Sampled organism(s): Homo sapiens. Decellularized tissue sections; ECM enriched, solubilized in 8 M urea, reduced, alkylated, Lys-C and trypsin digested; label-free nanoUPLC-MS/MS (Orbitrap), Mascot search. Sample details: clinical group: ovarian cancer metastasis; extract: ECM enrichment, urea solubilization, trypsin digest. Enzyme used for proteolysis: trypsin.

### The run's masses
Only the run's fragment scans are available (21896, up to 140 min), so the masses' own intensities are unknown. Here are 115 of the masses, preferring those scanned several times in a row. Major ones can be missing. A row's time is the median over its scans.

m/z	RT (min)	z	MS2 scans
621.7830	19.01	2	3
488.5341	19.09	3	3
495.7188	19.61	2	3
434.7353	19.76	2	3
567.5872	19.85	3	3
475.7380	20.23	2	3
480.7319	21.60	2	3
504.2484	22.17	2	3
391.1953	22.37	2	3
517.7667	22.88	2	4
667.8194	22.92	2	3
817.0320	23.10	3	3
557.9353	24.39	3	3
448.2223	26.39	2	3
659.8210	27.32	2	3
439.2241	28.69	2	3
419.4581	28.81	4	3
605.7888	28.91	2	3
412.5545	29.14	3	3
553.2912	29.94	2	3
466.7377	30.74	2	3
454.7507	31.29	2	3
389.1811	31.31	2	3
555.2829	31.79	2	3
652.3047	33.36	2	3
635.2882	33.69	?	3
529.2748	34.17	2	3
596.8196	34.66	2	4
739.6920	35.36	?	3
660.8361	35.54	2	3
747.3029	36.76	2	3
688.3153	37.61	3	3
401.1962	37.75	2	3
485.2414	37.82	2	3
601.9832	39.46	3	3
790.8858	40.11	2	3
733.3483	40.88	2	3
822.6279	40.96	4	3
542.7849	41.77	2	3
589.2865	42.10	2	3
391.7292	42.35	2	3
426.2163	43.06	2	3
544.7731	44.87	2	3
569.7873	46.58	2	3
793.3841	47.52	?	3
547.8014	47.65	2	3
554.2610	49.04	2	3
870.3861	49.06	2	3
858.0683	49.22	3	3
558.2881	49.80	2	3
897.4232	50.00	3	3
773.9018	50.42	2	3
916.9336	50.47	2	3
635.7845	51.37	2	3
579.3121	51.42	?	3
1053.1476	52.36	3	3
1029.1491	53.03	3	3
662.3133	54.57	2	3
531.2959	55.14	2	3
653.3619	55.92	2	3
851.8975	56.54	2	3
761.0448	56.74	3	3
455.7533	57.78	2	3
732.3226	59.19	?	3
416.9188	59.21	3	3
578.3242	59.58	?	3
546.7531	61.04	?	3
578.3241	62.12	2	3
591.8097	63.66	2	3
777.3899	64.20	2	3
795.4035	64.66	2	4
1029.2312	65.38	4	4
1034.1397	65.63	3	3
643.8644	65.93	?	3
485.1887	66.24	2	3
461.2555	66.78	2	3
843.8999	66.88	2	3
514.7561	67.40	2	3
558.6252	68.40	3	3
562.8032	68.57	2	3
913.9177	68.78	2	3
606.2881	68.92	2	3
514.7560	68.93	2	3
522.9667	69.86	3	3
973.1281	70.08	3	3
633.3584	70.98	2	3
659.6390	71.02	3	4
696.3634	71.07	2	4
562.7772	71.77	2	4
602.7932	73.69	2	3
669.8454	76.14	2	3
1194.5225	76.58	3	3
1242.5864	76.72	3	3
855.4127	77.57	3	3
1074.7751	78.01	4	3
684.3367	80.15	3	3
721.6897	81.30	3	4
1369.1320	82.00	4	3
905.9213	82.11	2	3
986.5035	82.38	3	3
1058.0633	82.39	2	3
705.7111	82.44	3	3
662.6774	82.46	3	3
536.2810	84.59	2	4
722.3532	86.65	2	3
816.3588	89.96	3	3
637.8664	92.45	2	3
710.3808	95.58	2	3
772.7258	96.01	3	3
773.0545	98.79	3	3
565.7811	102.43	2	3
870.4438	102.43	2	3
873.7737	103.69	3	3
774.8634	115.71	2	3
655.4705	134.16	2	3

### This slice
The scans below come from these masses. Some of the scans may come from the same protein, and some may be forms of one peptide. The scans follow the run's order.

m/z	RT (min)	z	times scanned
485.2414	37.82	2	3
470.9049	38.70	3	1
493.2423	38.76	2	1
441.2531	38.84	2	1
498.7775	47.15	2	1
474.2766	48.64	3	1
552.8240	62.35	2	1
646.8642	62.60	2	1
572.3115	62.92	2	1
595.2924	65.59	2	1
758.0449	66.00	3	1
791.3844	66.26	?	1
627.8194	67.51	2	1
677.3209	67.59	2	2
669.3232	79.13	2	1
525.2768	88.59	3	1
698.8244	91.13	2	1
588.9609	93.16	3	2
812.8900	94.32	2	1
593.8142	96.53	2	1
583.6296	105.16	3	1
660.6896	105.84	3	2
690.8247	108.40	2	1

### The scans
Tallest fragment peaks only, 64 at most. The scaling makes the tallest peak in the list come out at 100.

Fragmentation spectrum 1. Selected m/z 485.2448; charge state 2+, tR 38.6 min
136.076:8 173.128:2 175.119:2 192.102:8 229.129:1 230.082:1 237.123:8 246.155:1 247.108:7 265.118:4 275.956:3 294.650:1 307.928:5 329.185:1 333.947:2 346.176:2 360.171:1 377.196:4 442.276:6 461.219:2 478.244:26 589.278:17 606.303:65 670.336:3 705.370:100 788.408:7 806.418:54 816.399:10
Explained peaks: 175.119 y1 +R, 246.155 y2 +A, 377.196 y3 +M, 478.244 y4 +T, 606.303 y5 +Q, 705.370 y6 +V, 806.418 y7 +T, 265.118 b2 +YT, 229.129 y2-17, 360.171 y3-17, 461.219 y4-17, 589.278 y5-17, 294.650 y5-18^2, 788.408 y7-18, 247.108 b2-18, 346.176 b3-18, 237.123 a2, 136.076 Imm-Y
Shortlist:
#1 YTVQTMAR (0.99)

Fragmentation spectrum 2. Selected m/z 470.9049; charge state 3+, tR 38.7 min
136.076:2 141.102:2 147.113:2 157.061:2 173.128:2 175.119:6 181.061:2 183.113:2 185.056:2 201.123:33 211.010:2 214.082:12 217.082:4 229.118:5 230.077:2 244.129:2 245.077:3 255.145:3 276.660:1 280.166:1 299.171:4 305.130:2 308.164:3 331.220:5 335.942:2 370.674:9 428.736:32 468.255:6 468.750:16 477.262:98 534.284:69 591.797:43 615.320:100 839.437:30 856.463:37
Explained peaks: 175.119 y1 +R, 331.220 y2 +R, 280.166 y4^2 +VE, 856.463 y7 +PAE, 428.736 y7^2, 477.262 y8^2 +P, 534.284 y9^2 +N, 591.797 y10^2 +D, 229.118 b2 +DI, 839.437 y7-17, 468.255 y8-18^2, 468.750 y8-17^2, 201.123 a2, 230.077 internal-DN
Shortlist:
#1 DIDNPPAEVERR (0.99)

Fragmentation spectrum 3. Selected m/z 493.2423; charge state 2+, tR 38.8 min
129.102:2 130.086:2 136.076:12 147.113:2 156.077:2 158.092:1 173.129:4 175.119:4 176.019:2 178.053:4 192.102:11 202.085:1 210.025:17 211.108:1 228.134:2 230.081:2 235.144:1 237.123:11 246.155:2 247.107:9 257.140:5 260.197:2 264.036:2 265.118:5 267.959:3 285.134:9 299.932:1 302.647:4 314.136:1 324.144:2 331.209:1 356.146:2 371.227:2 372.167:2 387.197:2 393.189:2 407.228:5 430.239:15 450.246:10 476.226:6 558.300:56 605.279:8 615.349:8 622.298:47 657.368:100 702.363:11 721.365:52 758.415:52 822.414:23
Compared with scan 1, this peptide measures about 16.00 Da heavier. Shared peaks include scan 1's b2, y1 and y2. Moved by the same mass: that scan's y3 to 393.189, y5 to 622.298, y6 to 721.365, y7 to 822.414.
Explained peaks: 175.119 y1 +R, 246.155 y2 +A, 393.189 y3 +M[Oxidation], 622.298 y5 +QT, 721.365 y6 +V, 822.414 y7 +T, 265.118 b2 +YT, 158.092 y1-17, 430.239 y4-64, 476.226 y4-18, 558.300 y5-64, 302.647 y5-18^2, 657.368 y6-64, 758.415 y7-64, 247.107 b2-18, 237.123 a2, 136.076 Imm-Y
Shortlist:
#1 YTVQTM[Oxidation]AR (0.99)

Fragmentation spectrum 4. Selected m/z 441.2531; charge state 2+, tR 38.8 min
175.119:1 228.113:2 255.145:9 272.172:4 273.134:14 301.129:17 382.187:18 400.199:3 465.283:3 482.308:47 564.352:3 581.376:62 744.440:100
Explained peaks: 175.119 y1 +R, 272.172 y2 +P, 482.308 y4 +PL, 581.376 y5 +V, 744.440 y6 +Y, 301.129 b2 +HY, 400.199 b3 +V, 255.145 y2-17, 465.283 y4-17, 564.352 y5-17, 382.187 b3-18, 273.134 a2
Shortlist:
#1 HYVPLPR (0.99)

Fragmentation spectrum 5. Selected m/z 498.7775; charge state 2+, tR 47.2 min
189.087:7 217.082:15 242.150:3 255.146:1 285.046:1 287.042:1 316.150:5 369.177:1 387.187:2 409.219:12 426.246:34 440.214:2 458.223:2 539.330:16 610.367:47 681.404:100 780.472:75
Explained peaks: 426.246 y4, 539.330 y5 +L, 610.367 y6 +A, 681.404 y7 +A, 780.472 y8 +V, 217.082 b2 +SE, 316.150 b3 +V, 387.187 b4 +A, 458.223 b5 +A, 255.146 y2-17, 409.219 y4-17, 369.177 b4-18, 440.214 b5-18, 189.087 a2, 242.150 internal-VAA
Shortlist:
#1 SEVAALPGPR (0.99)

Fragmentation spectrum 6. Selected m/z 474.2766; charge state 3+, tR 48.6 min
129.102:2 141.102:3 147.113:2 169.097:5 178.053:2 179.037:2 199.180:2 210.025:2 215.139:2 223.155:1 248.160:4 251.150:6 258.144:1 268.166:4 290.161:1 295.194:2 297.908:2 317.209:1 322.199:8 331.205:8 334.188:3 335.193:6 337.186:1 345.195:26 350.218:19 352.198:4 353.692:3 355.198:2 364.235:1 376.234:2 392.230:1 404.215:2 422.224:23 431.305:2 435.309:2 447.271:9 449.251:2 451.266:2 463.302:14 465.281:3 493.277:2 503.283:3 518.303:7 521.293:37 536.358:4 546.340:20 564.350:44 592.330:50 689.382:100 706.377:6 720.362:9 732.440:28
Explained peaks: 147.113 y1 +K, 248.160 y2 +T, 335.193 y3 +S, 422.224 y4 +S, 521.293 y5 +V, 592.330 y6 +A, 689.382 y7 +P, 345.195 y7^2, 350.218 b3 +VLH, 463.302 b4 +L, 564.350 b5 +T, 331.205 b6^2 +P, 732.440 b7 +A, 129.102 y1-18, 404.215 y4-18, 503.283 y5-18, 546.340 b5-18, 322.199 b6-18^2, 435.309 a4, 536.358 a5, 141.102 internal-PA-28, 169.097 internal-PA, 215.139 internal-LT, 223.155 internal-LH-28, 251.150 internal-LH, 258.144 internal-AVS, 268.166 internal-PAV, 334.188 internal-HLT-18, 337.186 internal-PAPA, 352.198 internal-HLT, 355.198 internal-PAVS, 364.235 internal-LHL, 449.251 internal-HLTP, 465.281 internal-LHLT
Shortlist:
#1 VLHLTPAPAVSSTK (0.99)

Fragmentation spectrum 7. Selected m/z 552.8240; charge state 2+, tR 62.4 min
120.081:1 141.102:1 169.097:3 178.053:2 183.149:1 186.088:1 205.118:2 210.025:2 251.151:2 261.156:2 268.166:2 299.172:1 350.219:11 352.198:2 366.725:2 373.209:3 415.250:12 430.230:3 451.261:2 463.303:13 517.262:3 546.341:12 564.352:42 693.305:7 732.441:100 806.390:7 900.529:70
Relative to scan 6, the neutral mass is about 316.17 Da lighter. Shared peaks include scan 6's b3, b4, b5 and b7. Moved by the same mass: that scan's y5 to 205.118 (y2 here), y7 to 373.209 (y4 here).
Explained peaks: 205.118 y2 +VS, 373.209 y4 +PA, 350.219 b3 +VLH, 463.303 b4 +L, 564.352 b5 +T, 732.441 b7 +PA, 366.725 b7^2, 415.250 b8^2 +P, 900.529 b9 +A, 546.341 b5-18, 141.102 internal-PA-28, 169.097 internal-PA, 251.151 internal-LH, 268.166 internal-PAV, 352.198 internal-HLT
Shortlist:
#1 VLHLTPAPAVS (0.99)

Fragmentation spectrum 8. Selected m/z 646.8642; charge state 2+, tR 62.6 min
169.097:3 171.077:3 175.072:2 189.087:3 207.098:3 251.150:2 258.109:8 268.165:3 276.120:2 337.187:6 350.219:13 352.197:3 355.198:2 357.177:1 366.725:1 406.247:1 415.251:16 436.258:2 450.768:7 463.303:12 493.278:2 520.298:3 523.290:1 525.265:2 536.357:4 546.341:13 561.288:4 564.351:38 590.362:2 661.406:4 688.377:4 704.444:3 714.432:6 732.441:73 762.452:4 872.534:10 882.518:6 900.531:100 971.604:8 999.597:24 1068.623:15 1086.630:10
Compared with scan 6, the neutral mass is about 128.09 Da lighter. The peaks in common include scan 6's b3, b4, b5 and b7. Shifted by that mass: scan 6's y3 to 207.098 (y2 here), y7 to 561.288 (y6 here).
Explained peaks: 207.098 y2 +ST, 561.288 y6, 350.219 b3 +VLH, 463.303 b4 +L, 564.351 b5 +T, 661.406 b6 +P, 732.441 b7 +A, 366.725 b7^2, 415.251 b8^2 +P, 900.531 b9 +A, 450.768 b9^2, 999.597 b10 +V, 1086.630 b11 +S, 189.087 y2-18, 276.120 y3-18, 546.341 b5-18, 714.432 b7-18, 406.247 b8-18^2, 882.518 b9-18, 1068.623 b11-18, 536.357 a5, 704.444 a7, 872.534 a9, 971.604 a10, 169.097 internal-PA, 175.072 internal-SS, 251.150 internal-LH, 268.165 internal-PAV, 337.187 internal-PAPA, 352.197 internal-HLT, 355.198 internal-PAVS, 436.258 internal-PAPAV, 523.290 internal-PAPAVS
Shortlist:
#1 VLHLTPAPAVSST (0.99)

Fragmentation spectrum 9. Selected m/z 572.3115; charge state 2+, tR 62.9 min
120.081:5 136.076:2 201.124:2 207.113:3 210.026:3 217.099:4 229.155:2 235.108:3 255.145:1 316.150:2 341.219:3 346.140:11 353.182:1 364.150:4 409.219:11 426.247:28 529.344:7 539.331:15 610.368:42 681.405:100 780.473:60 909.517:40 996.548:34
Compared with scan 5, the neutral mass is about 147.07 Da heavier. Recurring here: that scan's y4, y5, y6, y7 and y8. Shifted by that mass: that scan's b2 to 364.150 (b3 here).
Explained peaks: 426.247 y4, 539.331 y5 +L, 610.368 y6 +A, 681.405 y7 +A, 780.473 y8 +V, 909.517 y9 +E, 996.548 y10 +S, 235.108 b2 +FS, 364.150 b3 +E, 255.145 y2-17, 409.219 y4-17, 217.099 b2-18, 346.140 b3-18, 207.113 a2, 316.150 internal-SEV, 120.081 Imm-F
Shortlist:
#1 FSEVAALPGPR (0.99)

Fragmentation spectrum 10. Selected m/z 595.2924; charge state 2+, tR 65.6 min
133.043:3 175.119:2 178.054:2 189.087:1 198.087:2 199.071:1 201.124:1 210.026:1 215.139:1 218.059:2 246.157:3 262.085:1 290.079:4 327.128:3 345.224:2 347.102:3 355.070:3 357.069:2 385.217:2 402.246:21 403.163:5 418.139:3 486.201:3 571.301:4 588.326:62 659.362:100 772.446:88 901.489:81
Explained peaks: 175.119 y1 +R, 246.157 y2 +A, 345.224 y3 +V, 402.246 y4 +G, 588.326 y5 +W, 659.362 y6 +A, 772.446 y7 +L, 901.489 y8 +E, 418.139 b4, 385.217 y4-17, 571.301 y5-17, 218.059 internal-GC[Carbamidomethyl], 262.085 internal-C[Carbamidomethyl]E-28, 290.079 internal-C[Carbamidomethyl]E, 347.102 internal-GC[Carbamidomethyl]E, 403.163 internal-C[Carbamidomethyl]EL, 133.043 Imm-C(cam)
Shortlist:
#1 AGC[Carbamidomethyl]ELAWGVAR (0.99)

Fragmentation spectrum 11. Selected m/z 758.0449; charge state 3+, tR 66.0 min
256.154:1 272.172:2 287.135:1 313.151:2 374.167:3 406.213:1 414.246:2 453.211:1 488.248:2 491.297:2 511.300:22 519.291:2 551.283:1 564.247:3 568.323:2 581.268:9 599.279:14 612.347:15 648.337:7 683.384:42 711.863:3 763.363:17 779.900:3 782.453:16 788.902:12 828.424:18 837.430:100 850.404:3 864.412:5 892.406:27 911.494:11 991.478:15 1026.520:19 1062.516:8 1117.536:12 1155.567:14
Explained peaks: 272.172 y2 +PR, 414.246 y4 +AA, 511.300 y5 +P, 256.154 y5^2, 612.347 y6 +T, 683.384 y7 +A, 782.453 y8 +V, 911.494 y9 +E, 1026.520 y10 +D, 1155.567 y11 +E, 711.863 y14^2 +PGL, 788.902 y16^2 +PG, 837.430 y17^2 +P, 287.135 b3 +SAQ, 374.167 b4 +S, 599.279 b7 +PGA, 850.404 b10 +PPG, 779.900 y16-18^2, 828.424 y17-18^2, 453.211 b5-18, 581.268 b7-18, 313.151 internal-QSP, 519.291 internal-PPGPGL, 551.283 internal-PGPGLE
Shortlist:
#1 SAQSPGAPPGPGLEDEVATPAAPR (0.99)

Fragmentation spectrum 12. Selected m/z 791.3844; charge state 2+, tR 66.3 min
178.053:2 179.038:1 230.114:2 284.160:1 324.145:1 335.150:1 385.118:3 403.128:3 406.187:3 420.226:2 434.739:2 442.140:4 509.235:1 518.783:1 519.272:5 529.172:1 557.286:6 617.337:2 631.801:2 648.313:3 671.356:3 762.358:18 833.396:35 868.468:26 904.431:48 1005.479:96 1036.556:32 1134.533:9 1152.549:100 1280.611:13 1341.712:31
Explained peaks: 335.150 y2 +C[Carbamidomethyl]R, 406.187 y3 +A, 519.272 y4 +L, 648.313 y5 +E, 762.358 y6 +N, 833.396 y7 +A, 904.431 y8 +A, 1005.479 y9 +T, 1152.549 y10 +F, 1280.611 y11 +Q, 1134.533 y10-18, 631.801 y11-18^2, 284.160 b3-18, 230.114 internal-TQ
Shortlist:
#1 LSTQFTAANELAC[Carbamidomethyl]R (0.99)

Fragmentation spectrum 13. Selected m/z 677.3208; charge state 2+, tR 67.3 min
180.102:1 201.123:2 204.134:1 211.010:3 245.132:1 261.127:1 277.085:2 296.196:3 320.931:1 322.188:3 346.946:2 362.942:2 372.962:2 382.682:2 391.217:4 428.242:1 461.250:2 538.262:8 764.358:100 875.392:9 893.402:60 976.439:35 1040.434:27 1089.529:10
Explained peaks: 322.188 y2 +FR, 538.262 y4 +SE, 764.358 y6 +PE, 382.682 y6^2, 893.402 y7 +E, 1040.434 y8 +M[Oxidation], 201.123 b2 +LS, 875.392 y7-18, 976.439 y8-64, 1089.529 y9-64, 296.196 b3-18, 261.127 internal-LM[Oxidation], 277.085 internal-M[Oxidation]E
Shortlist:
#1 LSLM[Oxidation]EPESEFR (0.99)

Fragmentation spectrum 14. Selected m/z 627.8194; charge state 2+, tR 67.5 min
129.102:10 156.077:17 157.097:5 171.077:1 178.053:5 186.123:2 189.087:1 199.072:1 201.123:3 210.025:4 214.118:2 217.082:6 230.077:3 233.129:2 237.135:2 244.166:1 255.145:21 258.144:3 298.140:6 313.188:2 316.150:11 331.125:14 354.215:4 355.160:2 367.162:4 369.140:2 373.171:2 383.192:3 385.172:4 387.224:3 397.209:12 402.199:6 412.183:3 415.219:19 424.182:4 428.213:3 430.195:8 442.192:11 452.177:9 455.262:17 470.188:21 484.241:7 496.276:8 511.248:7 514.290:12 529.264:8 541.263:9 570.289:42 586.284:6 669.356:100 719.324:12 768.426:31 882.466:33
Explained peaks: 156.077 y1 +H, 255.145 y2 +V, 354.215 y3 +V, 455.262 y4 +T, 570.289 y5 +D, 669.356 y6 +V, 768.426 y7 +V, 882.466 y8 +N, 157.097 b2 +GV, 258.144 b3 +T, 373.171 b4 +D, 586.284 b6 +NV, 237.135 y2-18, 541.263 y10-17^2, 355.160 b4-18, 470.188 b5-17, 129.102 a2, 186.123 internal-NV-28, 189.087 internal-TD-28, 199.072 internal-TD-18, 201.123 internal-VT, 214.118 internal-NV, 217.082 internal-TD, 230.077 internal-DN, 298.140 internal-VTD-18, 313.188 internal-NVV, 316.150 internal-VTD, 331.125 internal-TDN, 415.219 internal-VVDT, 428.213 internal-DNVV, 430.195 internal-VTDN
Shortlist:
#1 GVTDNVVDTVVH (0.99)

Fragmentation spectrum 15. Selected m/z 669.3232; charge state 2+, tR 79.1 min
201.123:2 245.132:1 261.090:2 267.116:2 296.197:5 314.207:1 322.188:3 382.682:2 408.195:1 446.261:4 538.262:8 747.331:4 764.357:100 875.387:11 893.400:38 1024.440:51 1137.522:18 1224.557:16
Relative to scan 13, this peptide measures about 16.00 Da lighter. The peaks in common include scan 13's b2, y2, y4, y6, y6^2 and y7. Moved by the same mass: that scan's y8 to 1024.440.
Explained peaks: 322.188 y2 +FR, 538.262 y4 +SE, 764.357 y6 +PE, 382.682 y6^2, 893.400 y7 +E, 1024.440 y8 +M, 1137.522 y9 +L, 1224.557 y10 +S, 201.123 b2 +LS, 314.207 b3 +L, 747.331 y6-17, 875.387 y7-18, 296.197 b3-18, 245.132 internal-LM, 261.090 internal-ME
Shortlist:
#1 LSLMEPESEFR (0.99)

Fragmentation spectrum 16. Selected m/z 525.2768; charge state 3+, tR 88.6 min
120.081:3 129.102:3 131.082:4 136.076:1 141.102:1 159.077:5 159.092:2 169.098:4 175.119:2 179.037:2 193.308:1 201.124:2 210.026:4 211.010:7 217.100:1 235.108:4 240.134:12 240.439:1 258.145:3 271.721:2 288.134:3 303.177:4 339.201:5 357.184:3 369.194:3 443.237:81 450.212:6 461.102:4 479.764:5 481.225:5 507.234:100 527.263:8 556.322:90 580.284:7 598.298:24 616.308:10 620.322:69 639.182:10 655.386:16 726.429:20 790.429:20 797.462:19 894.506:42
Explained peaks: 175.119 y1 +R, 303.177 y3 +AG, 450.212 y4 +M[Oxidation], 507.234 y5 +G, 620.322 y6 +L, 790.429 y8 +AV, 479.764 y10^2 +PA, 159.077 b2 +SA, 258.145 b3 +V, 616.308 b6 +TWA, 217.100 y4-17^2, 443.237 y5-64, 556.322 y6-64, 655.386 y7-64, 726.429 y8-64, 797.462 y9-64, 240.134 b3-18, 527.263 b5-18, 598.298 b6-18, 131.082 a2, 141.102 internal-AP-28, 169.098 internal-AP, 201.124 internal-VT, 288.134 internal-TW, 339.201 internal-PAAV, 159.092 Imm-W
Shortlist:
#1 SAVTWAPAAVLGM[Oxidation]AGR (0.99)

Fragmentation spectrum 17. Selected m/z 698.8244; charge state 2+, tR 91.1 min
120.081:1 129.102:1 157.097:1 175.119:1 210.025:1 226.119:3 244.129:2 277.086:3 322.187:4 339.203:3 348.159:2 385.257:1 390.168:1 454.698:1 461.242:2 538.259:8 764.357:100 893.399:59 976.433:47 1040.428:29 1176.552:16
Against scan 13, this peptide measures about 43.01 Da heavier. The peaks in common include scan 13's y2, y4, y6, y7 and y8. Shifted by that mass: that scan's b2 to 244.129.
Explained peaks: 175.119 y1 +R, 322.187 y2 +F, 538.259 y4 +SE, 764.357 y6 +PE, 893.399 y7 +E, 1040.428 y8 +M[Oxidation], 157.097 b1 +[Carbamyl]-L, 244.129 b2 +S, 976.433 y8-64, 1176.552 y10-64, 226.119 b2-18, 339.203 b3-18, 129.102 a1, 277.086 internal-M[Oxidation]E, 348.159 internal-SLM[Oxidation], 390.168 internal-LM[Oxidation]E, 120.081 Imm-F
Shortlist:
#1 [Carbamyl]-LSLM[Oxidation]EPESEFR (0.90)

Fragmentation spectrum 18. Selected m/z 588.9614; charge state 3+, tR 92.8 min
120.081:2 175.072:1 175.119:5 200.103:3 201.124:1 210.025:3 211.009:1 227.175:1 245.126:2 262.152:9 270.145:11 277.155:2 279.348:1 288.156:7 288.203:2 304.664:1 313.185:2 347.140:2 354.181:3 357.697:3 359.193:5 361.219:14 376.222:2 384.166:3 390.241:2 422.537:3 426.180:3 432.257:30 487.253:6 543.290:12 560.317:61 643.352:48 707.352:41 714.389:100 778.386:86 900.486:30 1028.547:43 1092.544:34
Explained peaks: 175.119 y1 +R, 262.152 y2 +S, 361.219 y3 +V, 432.257 y4 +A, 560.317 y5 +Q, 707.352 y6 +M[Oxidation], 354.181 y6^2, 778.386 y7 +A, 1092.544 y11, 175.072 b2 +SS, 288.156 b3 +L, 359.193 b4 +A, 487.253 b5 +Q, 245.126 y2-17, 543.290 y5-17, 643.352 y6-64, 714.389 y7-64, 900.486 y9-64, 1028.547 y11-64, 270.145 b3-18, 200.103 internal-AQ, 201.124 internal-SL, 313.185 internal-LAQ, 347.140 internal-AM[Oxidation]Q
Shortlist:
#1 SSLAQWGASVAM[Oxidation]QAVSR (0.99)

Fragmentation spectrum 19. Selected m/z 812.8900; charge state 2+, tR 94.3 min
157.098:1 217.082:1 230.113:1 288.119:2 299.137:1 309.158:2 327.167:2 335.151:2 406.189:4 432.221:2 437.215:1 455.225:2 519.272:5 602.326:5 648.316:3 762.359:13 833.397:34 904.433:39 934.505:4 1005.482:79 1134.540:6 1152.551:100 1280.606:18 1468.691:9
Against scan 12, this peptide measures about 43.01 Da heavier. Shared peaks include that scan's y4, y5, y6, y7, y8, y9, y10 and y11.
Explained peaks: 335.151 y2 +C[Carbamidomethyl]R, 406.189 y3 +A, 519.272 y4 +L, 648.316 y5 +E, 762.359 y6 +N, 833.397 y7 +A, 904.433 y8 +A, 1005.482 y9 +T, 1152.551 y10 +F, 1280.606 y11 +Q, 1468.691 y13 +ST, 157.098 b1 +[Carbamyl]-L, 1134.540 y10-18, 327.167 b3-18, 455.225 b4-18, 230.113 internal-TQ
Shortlist:
#1 [Carbamyl]-LSTQFTAANELAC[Carbamidomethyl]R (0.90)

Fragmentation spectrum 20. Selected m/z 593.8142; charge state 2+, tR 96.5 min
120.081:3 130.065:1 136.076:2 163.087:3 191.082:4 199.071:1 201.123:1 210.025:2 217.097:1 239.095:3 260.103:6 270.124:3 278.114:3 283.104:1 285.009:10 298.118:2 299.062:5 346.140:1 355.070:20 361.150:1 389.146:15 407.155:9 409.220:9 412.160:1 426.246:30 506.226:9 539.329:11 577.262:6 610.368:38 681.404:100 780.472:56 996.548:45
Relative to scan 9, this peptide measures about 43.01 Da heavier. Shared peaks include scan 9's y4, y5, y6, y7, y8 and y10. Moved by the same mass: scan 9's b2 to 278.114, b3 to 407.155.
Explained peaks: 426.246 y4, 539.329 y5 +L, 610.368 y6 +A, 681.404 y7 +A, 780.472 y8 +V, 996.548 y10 +SE, 191.082 b1 +[Carbamyl]-F, 278.114 b2 +S, 407.155 b3 +E, 506.226 b4 +V, 577.262 b5 +A, 409.220 y4-17, 260.103 b2-18, 389.146 b3-18, 163.087 a1, 120.081 Imm-F
Shortlist:
#1 [Carbamyl]-FSEVAALPGPR (0.90)

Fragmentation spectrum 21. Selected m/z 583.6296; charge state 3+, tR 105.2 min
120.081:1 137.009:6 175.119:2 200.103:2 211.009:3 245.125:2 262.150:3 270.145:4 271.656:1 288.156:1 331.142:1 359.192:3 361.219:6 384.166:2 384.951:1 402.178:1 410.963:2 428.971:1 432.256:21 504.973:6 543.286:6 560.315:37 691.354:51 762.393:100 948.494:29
Relative to scan 18, this peptide measures about 16.00 Da lighter. Recurring here: scan 18's b3, b4, y1, y2, y3, y4 and y5. Shifted by that mass: scan 18's y6 to 691.354, y7 to 762.393.
Explained peaks: 175.119 y1 +R, 262.150 y2 +S, 361.219 y3 +V, 432.256 y4 +A, 560.315 y5 +Q, 691.354 y6 +M, 762.393 y7 +A, 948.494 y9 +SV, 288.156 b3 +SSL, 359.192 b4 +A, 245.125 y2-17, 543.286 y5-17, 271.656 y5-18^2, 270.145 b3-18, 200.103 internal-AQ, 331.142 internal-AMQ, 402.178 internal-WGAS
Shortlist:
#1 SSLAQWGASVAMQAVSR (0.99)

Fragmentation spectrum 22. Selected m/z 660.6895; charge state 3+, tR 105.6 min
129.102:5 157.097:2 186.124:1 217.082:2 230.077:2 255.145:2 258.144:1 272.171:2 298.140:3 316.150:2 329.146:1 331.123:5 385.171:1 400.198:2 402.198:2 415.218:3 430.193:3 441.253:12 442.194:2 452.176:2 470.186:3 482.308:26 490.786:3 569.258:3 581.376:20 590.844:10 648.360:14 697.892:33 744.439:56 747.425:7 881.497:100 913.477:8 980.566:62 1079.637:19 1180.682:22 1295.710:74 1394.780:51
Relative to scan 14, the neutral mass is about 725.42 Da heavier. Recurring here: scan 14's b2 and b3. Moved by the same mass: that scan's y1 to 881.497 (y7 here), y2 to 980.566 (y8 here), y3 to 1079.637 (y9 here), y4 to 1180.682 (y10 here), y5 to 1295.710 (y11 here).
Explained peaks: 272.171 y2 +PR, 482.308 y4 +PL, 581.376 y5 +V, 744.439 y6 +Y, 881.497 y7 +H, 441.253 y7^2, 980.566 y8 +V, 490.786 y8^2, 1079.637 y9 +V, 1180.682 y10 +T, 590.844 y10^2, 1295.710 y11 +D, 648.360 y11^2, 1394.780 y12 +V, 697.892 y12^2, 747.425 y13^2 +V, 157.097 b2 +GV, 258.144 b3 +T, 255.145 y2-17, 470.186 b5-17, 569.258 b6-17, 129.102 a2, 217.082 internal-TD, 230.077 internal-DN, 298.140 internal-VTD-18, 316.150 internal-VTD, 329.146 internal-DNV, 331.123 internal-TDN, 400.198 internal-VHY, 415.218 internal-VVDT, 430.193 internal-VTDN
Shortlist:
#1 GVTDNVVDTVVHYVPLPR (0.99)

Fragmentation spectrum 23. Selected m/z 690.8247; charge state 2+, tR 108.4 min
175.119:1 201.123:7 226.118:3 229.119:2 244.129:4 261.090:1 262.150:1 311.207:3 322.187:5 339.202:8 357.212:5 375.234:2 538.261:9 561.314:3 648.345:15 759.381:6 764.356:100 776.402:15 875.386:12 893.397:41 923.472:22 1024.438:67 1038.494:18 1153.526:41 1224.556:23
Compared with scan 17, the neutral mass is about 16.00 Da lighter. Recurring here: that scan's b2, y1, y2, y4, y6 and y7. Shifted by that mass: scan 17's y8 to 1024.438.
Explained peaks: 175.119 y1 +R, 322.187 y2 +F, 538.261 y4 +SE, 764.356 y6 +PE, 893.397 y7 +E, 1024.438 y8 +M, 1224.556 y10 +SL, 244.129 b2 +[Carbamyl]-LS, 357.212 b3 +L, 875.386 y7-18, 226.118 b2-18, 339.202 b3-18, 201.123 internal-SL, 261.090 internal-ME
Shortlist:
#1 [Carbamyl]-LSLMEPESEFR (0.85)
#2 none of these (0.15)

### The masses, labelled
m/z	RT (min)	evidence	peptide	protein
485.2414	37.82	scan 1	YTVQTMAR	PLIN1
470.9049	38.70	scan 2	DIDNPPAEVERR	PLIN1
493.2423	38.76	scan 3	YTVQTM[Oxidation]AR	PLIN1
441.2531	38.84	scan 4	HYVPLPR	PLIN1
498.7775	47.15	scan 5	SEVAALPGPR	PLIN1
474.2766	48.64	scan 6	VLHLTPAPAVSSTK	PLIN1
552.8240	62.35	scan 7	VLHLTPAPAVS	PLIN1
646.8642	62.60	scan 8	VLHLTPAPAVSST	PLIN1
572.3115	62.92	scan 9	FSEVAALPGPR	PLIN1
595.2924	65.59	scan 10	AGC[Carbamidomethyl]ELAWGVAR	PLIN1
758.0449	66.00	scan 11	SAQSPGAPPGPGLEDEVATPAAPR	PLIN1
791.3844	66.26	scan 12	LSTQFTAANELAC[Carbamidomethyl]R	PLIN1
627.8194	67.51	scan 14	GVTDNVVDTVVH	PLIN1
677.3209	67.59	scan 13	LSLM[Oxidation]EPESEFR	PLIN1
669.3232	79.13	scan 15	LSLMEPESEFR	PLIN1
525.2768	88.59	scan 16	SAVTWAPAAVLGM[Oxidation]AGR	PLIN1
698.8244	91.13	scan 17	[Carbamyl]-LSLM[Oxidation]EPESEFR	PLIN1
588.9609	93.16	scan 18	SSLAQWGASVAM[Oxidation]QAVSR	PLIN1
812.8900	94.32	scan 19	[Carbamyl]-LSTQFTAANELAC[Carbamidomethyl]R	PLIN1
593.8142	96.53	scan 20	[Carbamyl]-FSEVAALPGPR	PLIN1
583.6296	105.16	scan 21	SSLAQWGASVAMQAVSR	PLIN1
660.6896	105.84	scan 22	GVTDNVVDTVVHYVPLPR	PLIN1
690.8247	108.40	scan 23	[Carbamyl]-LSLMEPESEFR	PLIN1

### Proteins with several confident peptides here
- Scans 1, 2, 3, 4, 5, 6, 7, 8, 9, 10, 11, 12, 13, 14, 15, 16, 17, 18, 19, 20, 21, 22 and 23: 16 peptides of Perilipin-1 (PLIN1, O60240). These scans cover residues 80-93, 148-158, 232-239, 258-274, 319-329, 348-377, 389-429 and 458-481 of its 522 residues.